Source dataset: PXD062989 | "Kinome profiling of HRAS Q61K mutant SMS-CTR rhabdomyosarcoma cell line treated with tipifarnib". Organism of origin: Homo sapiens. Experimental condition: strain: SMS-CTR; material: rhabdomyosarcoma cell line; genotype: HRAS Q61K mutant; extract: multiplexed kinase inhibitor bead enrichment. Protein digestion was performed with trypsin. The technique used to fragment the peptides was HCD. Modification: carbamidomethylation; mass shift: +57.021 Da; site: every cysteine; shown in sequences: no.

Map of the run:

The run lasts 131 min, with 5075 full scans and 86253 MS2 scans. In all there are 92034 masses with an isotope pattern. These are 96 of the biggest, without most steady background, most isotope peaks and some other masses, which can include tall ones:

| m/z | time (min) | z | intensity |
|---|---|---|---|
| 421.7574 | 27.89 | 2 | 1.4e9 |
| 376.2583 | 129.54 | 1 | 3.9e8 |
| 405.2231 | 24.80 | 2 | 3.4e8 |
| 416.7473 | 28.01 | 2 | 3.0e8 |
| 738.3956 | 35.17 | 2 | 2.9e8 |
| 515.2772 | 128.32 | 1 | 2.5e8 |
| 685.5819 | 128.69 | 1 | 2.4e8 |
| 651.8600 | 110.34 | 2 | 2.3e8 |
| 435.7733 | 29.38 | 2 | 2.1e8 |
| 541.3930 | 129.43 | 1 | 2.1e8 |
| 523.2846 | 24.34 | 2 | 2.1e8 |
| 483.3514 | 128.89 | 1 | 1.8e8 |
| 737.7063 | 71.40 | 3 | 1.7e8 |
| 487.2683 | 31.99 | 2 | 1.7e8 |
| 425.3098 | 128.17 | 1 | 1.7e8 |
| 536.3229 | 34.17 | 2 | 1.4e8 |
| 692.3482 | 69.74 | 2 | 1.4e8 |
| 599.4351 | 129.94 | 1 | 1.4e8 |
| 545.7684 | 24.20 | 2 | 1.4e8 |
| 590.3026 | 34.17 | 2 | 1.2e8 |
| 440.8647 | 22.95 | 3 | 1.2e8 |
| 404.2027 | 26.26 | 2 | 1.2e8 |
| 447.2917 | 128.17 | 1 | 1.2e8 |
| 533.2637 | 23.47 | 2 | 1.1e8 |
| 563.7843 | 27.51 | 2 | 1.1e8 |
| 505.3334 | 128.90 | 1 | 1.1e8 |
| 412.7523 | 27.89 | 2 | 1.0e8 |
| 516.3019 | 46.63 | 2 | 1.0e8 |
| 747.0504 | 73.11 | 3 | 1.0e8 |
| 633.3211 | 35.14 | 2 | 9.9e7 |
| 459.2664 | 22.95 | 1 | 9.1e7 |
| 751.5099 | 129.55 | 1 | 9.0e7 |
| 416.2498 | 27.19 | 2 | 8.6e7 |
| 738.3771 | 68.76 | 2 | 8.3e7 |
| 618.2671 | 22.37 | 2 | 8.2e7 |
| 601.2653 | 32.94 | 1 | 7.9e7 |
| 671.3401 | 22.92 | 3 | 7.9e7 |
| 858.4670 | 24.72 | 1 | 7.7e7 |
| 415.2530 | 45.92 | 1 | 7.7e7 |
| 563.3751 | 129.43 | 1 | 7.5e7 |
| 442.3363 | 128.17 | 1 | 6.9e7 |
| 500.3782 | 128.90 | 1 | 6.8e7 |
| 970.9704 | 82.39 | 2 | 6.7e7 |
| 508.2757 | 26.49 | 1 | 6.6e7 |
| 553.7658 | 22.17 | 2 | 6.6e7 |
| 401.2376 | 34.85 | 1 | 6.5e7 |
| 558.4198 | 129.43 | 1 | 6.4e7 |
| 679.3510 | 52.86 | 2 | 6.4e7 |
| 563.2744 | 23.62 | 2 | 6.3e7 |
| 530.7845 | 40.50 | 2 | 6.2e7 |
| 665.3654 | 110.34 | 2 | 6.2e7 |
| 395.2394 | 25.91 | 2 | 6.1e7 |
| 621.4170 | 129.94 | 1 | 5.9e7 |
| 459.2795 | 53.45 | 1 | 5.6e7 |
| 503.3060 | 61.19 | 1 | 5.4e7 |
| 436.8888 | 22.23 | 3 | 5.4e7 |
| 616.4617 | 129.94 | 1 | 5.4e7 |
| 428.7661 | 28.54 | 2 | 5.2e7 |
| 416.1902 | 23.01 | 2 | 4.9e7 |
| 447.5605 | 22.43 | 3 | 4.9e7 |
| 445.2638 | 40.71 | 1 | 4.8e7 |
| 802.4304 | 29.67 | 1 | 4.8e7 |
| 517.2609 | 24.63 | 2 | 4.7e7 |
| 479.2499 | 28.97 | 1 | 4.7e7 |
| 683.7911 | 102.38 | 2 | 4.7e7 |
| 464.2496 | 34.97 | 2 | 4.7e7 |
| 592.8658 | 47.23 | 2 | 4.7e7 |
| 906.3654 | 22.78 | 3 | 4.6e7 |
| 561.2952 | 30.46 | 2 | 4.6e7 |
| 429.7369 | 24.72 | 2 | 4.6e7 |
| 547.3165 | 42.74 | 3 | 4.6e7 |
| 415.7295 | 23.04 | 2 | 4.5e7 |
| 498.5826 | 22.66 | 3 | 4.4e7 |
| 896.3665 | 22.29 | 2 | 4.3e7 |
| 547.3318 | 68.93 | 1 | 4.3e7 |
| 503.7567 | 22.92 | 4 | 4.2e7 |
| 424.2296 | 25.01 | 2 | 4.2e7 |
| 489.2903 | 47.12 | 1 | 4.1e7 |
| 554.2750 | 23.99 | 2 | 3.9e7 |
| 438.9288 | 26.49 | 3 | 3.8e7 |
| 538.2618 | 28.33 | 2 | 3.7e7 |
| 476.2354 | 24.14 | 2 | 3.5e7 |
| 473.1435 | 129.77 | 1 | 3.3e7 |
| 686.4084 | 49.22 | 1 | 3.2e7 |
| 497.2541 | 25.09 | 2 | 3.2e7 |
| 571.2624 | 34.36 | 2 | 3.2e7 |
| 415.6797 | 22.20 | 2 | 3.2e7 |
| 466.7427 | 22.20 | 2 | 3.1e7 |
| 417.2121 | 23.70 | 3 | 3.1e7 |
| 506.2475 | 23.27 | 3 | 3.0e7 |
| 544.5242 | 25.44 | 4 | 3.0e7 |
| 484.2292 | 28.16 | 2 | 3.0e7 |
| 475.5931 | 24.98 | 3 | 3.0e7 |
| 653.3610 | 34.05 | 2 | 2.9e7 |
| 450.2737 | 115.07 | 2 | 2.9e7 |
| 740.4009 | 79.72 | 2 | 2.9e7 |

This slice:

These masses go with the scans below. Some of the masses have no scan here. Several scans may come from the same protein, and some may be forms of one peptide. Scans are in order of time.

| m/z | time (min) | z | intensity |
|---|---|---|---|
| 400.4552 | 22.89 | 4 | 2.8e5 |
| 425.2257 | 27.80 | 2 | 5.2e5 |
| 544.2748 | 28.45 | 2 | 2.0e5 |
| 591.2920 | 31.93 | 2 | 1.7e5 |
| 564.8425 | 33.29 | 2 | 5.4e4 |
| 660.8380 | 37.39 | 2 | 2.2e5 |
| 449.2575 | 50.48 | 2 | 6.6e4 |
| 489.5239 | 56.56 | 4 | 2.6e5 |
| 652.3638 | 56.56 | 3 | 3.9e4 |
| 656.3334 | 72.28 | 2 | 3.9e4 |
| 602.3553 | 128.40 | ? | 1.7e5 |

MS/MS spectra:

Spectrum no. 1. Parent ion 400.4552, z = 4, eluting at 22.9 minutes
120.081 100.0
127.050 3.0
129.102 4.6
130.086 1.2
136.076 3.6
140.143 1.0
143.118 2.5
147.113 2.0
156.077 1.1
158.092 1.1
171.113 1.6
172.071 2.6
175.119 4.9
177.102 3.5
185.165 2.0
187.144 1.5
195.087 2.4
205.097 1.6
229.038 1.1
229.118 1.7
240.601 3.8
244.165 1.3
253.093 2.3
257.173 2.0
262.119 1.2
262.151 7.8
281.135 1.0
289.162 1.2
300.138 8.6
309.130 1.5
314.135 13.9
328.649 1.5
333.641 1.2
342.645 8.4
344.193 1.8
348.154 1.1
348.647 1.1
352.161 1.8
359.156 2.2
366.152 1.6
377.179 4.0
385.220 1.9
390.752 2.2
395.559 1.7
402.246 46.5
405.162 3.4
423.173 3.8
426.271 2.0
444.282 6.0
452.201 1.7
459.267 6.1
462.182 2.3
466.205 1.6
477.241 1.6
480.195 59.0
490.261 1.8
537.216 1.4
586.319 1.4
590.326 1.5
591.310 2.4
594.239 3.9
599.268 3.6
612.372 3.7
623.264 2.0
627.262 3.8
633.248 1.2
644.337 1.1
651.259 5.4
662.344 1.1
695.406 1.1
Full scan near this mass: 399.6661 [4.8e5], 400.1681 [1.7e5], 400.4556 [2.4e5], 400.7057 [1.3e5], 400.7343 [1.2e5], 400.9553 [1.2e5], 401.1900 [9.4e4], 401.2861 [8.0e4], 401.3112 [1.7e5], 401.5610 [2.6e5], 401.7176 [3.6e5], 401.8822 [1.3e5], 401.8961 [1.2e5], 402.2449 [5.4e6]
Fragment matches: nothing assigned
First choice: unassigned

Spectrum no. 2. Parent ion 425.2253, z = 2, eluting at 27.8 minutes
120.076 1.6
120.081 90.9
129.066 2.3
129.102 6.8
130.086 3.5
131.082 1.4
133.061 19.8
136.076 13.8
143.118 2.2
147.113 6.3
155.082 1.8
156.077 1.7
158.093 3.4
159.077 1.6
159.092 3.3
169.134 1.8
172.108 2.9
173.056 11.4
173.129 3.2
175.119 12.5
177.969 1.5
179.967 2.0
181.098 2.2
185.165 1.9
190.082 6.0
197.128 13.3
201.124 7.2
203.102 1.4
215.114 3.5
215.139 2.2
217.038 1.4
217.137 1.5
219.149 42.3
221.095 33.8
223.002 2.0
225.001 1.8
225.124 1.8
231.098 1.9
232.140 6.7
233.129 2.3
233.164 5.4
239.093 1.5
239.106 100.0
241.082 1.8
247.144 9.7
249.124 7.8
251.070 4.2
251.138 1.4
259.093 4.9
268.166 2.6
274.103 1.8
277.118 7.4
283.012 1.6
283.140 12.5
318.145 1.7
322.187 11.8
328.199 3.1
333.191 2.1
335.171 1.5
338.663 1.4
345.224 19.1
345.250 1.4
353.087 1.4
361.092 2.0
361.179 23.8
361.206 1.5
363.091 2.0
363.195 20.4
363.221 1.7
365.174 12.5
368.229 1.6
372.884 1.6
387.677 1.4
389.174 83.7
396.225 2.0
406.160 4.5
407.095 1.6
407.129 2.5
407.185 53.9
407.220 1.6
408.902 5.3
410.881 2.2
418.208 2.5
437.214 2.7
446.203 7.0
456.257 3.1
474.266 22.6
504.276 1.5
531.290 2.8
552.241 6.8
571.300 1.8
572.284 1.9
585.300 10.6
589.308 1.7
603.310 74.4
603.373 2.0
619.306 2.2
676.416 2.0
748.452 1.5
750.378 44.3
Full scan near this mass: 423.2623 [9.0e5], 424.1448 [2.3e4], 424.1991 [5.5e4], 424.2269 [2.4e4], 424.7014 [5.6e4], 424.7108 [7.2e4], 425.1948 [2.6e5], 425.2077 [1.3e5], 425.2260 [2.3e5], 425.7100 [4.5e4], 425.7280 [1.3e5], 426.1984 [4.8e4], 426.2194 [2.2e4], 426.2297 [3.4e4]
Fragment matches: immonium F at 120.081, y1-NH3 at 158.093, y1 at 175.119, y2-NH3 at 215.114, a2 at 219.149, y2 at 232.140, b2 at 247.144, y3-NH3 at 328.199, y3 at 345.224, FEE internal at 406.160, y4-H2O at 456.257, y4 at 474.266, y5-H2O at 585.300, y5 at 603.310, y6 at 750.378
First choice: VFEEIGR, probability 99%
Protein: Peroxisomal multifunctional enzyme type 2 (HSD17B4, P51659)

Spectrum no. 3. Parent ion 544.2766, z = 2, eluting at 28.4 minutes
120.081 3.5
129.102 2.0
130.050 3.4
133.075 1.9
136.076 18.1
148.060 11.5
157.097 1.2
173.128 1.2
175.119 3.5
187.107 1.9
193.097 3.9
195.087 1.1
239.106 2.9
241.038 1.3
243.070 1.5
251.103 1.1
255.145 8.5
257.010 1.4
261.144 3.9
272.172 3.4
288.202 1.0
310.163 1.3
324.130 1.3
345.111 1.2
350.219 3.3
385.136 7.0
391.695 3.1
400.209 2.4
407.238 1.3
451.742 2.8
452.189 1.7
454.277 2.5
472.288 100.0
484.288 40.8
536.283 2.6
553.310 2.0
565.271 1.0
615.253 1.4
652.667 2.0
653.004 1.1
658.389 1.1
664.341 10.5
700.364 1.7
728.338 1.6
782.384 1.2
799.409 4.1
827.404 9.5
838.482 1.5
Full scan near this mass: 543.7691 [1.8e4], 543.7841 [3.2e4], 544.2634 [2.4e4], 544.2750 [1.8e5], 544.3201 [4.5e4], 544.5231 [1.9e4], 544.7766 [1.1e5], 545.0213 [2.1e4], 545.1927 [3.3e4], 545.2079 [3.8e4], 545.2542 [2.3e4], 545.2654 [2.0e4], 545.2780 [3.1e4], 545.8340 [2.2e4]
Fragment matches: y1-H2O at 130.050, immonium Y at 136.076, y1 at 148.060, y2 at 261.144, HGE internal at 324.130, b3 at 350.219, b4 at 407.238, HGEQ internal at 452.189, b5 at 536.283, b6 at 664.341, a7 at 799.409, b7 at 827.404
First choice: VLHGEQYLE, probability 99%
Protein: Peroxisomal multifunctional enzyme type 2 (HSD17B4, P51659)

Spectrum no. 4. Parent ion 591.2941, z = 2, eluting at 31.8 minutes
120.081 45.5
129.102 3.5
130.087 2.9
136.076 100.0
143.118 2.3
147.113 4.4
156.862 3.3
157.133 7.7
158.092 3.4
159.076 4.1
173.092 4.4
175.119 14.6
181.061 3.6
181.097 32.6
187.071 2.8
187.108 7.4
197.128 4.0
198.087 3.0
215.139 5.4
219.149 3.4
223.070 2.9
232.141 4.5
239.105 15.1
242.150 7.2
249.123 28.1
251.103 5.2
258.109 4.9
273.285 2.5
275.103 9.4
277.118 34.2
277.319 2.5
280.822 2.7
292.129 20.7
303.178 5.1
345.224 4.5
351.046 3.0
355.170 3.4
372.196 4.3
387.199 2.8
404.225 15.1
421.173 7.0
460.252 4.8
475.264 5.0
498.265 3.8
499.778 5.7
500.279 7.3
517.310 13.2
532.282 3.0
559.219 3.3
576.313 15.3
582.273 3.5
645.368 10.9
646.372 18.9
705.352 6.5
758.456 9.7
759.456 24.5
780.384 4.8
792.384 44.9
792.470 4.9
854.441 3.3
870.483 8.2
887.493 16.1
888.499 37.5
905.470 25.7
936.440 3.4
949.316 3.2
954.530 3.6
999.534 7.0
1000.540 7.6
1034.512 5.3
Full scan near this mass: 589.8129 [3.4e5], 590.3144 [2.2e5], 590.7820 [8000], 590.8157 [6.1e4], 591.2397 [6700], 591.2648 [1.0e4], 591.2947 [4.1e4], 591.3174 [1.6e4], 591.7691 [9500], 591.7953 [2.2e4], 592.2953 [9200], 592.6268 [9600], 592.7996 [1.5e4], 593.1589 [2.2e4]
Fragment matches: immonium F at 120.081, y1-NH3 at 158.092, y1 at 175.119, a2 at 249.123, b2 at 277.118, b3-H2O at 372.196, y4 at 475.264, y5 at 576.313, y6 at 705.352, y7 at 792.384, y8 at 905.470, y9 at 1034.512
First choice: FEISETSVNR, probability 99%
Protein: Ribosomal protein S6 kinase beta-1 (RPS6KB1, P23443)

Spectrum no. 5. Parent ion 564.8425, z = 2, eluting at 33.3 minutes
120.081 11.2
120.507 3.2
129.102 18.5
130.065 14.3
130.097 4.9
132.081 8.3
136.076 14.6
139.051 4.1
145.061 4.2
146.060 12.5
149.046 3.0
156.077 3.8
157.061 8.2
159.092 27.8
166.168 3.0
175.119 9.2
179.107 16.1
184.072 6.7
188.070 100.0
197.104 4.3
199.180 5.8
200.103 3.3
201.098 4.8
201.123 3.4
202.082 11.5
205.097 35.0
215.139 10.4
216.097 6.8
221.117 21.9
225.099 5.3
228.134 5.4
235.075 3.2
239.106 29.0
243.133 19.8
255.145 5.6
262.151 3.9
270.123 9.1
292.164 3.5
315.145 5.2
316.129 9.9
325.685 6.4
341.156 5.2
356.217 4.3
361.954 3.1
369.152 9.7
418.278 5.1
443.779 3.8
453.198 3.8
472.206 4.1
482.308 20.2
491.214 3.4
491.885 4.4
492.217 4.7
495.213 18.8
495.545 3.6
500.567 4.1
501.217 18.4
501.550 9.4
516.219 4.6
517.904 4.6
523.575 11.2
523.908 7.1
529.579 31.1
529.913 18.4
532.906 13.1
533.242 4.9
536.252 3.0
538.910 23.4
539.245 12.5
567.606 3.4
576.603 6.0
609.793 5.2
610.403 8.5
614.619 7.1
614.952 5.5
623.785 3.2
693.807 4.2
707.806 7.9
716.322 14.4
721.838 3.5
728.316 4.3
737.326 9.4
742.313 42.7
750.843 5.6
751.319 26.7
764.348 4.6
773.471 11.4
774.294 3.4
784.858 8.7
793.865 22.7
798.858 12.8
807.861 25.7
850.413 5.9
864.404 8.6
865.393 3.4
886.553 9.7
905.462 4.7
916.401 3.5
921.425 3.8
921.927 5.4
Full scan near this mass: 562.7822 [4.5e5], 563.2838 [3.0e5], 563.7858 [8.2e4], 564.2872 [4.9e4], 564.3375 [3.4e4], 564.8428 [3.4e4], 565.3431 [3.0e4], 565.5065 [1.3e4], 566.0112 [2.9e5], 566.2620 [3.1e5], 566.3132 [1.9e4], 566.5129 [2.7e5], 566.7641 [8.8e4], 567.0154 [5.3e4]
Fragment matches: immonium Y at 136.076, y1 at 175.119, a2 at 215.139, b2 at 243.133, y2-NH3 at 255.145, b3 at 356.217, y7++ at 443.779, y4 at 482.308, y5 at 610.403, y6 at 773.471, y7 at 886.553
First choice: LELYKPLPR, probability 70%; or none of these, probability 30%
Protein: Peroxisomal multifunctional enzyme type 2 (HSD17B4, P51659), if the peptide is right

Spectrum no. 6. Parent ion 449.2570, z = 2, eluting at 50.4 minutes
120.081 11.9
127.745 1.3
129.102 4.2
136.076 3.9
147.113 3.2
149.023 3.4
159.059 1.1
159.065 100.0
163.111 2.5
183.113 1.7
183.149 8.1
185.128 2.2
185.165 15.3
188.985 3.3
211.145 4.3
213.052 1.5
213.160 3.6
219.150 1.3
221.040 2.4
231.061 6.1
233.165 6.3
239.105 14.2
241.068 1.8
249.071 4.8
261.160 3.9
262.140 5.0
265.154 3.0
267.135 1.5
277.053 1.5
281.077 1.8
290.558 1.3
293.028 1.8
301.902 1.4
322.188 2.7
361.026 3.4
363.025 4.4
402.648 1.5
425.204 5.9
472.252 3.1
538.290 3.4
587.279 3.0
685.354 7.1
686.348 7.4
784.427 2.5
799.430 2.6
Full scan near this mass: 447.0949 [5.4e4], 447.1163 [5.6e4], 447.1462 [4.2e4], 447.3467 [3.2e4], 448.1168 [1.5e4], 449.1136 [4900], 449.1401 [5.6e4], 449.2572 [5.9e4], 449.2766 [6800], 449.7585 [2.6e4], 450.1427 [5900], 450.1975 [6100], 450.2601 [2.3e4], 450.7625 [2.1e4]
Fragment matches: immonium F at 120.081, y1-H2O at 129.102, immonium Y at 136.076, y1 at 147.113, a2 at 185.165, b2 at 213.160, y2 at 262.140, y3 at 425.204, y4 at 538.290, y5 at 685.354, y6 at 784.427
First choice: LVFLYDK, probability 95%
Protein: Clathrin heavy chain 1 (CLTC, Q00610) (or a close relative)

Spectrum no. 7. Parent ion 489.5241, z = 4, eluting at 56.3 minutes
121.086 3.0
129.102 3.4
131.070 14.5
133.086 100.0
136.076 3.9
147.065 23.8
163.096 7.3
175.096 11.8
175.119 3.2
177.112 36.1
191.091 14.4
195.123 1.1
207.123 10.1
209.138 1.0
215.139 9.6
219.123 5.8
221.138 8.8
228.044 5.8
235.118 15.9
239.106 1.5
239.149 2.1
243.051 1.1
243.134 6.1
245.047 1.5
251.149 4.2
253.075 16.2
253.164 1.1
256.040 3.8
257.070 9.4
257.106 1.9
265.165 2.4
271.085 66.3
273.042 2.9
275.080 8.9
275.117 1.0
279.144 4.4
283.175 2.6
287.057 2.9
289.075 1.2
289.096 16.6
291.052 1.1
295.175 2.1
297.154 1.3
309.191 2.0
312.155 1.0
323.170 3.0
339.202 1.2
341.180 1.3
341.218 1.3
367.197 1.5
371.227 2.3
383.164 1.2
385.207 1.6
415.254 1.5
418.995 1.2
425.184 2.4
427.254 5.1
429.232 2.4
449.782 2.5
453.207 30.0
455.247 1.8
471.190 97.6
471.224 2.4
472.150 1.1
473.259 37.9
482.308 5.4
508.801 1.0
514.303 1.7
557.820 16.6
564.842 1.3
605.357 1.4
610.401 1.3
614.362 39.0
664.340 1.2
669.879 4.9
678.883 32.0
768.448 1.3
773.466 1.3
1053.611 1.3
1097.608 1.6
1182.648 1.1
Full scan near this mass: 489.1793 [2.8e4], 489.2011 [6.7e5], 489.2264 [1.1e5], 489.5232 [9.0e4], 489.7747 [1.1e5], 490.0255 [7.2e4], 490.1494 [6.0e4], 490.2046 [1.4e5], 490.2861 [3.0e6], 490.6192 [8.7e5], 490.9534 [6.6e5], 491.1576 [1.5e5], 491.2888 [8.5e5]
Fragment matches: immonium Y at 136.076, y1 at 175.119, y8+++ at 339.202, y4 at 482.308, y9++ at 564.842, y5 at 610.401, b6 at 664.340, y6 at 773.466
First choice: VLHGEQYLELYKPLPR, probability 90%
Protein: Peroxisomal multifunctional enzyme type 2 (HSD17B4, P51659)

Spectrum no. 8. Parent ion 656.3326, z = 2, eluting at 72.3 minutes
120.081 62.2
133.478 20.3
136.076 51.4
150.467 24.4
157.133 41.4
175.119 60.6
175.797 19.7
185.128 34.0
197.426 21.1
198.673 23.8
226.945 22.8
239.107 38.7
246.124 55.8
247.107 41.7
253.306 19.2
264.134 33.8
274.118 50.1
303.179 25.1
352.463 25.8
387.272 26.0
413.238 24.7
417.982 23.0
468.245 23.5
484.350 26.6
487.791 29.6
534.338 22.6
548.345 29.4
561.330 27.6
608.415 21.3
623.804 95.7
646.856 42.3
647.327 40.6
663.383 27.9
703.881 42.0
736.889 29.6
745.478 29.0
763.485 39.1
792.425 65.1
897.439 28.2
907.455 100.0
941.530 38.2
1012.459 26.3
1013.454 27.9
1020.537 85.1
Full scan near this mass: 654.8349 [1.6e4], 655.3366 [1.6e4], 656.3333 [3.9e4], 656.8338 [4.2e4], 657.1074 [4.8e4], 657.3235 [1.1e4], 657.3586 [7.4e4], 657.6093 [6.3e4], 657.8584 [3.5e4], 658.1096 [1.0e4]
Fragment matches: immonium F at 120.081, immonium Y at 136.076, y1 at 175.119, a2 at 264.134, b2-H2O at 274.118, y3 at 387.272, y4 at 534.338, precursor-H2O++ at 647.327, y5 at 663.383, y6 at 792.425, y7 at 907.455, y8 at 1020.537
First choice: QYLDEEFVLR, probability 99%
Protein: Serine/threonine-protein kinase Nek2 (NEK2, P51955)

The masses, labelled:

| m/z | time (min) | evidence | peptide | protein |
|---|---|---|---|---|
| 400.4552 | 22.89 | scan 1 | unlabelled | - |
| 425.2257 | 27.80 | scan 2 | VFEEIGR | HSD17B4 |
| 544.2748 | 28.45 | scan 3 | VLHGEQYLE | HSD17B4 |
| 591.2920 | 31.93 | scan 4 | FEISETSVNR | RPS6KB1 |
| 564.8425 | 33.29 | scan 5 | LELYKPLPR (uncertain) | HSD17B4, if the peptide is right |
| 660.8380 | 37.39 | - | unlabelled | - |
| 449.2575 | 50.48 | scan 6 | LVFLYDK | CLTC (or a close relative) |
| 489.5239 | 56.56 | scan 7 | VLHGEQYLELYKPLPR | HSD17B4 |
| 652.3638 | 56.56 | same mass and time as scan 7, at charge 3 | VLHGEQYLELYKPLPR | HSD17B4 |
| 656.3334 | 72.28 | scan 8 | QYLDEEFVLR | NEK2 |
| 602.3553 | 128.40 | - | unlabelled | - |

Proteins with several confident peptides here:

- Scans 2, 3 and 7: 3 peptides of Peroxisomal multifunctional enzyme type 2 (HSD17B4, P51659). These scans cover residues 404-419 and 627-633 of its 736 residues. Scan 5 may belong here too.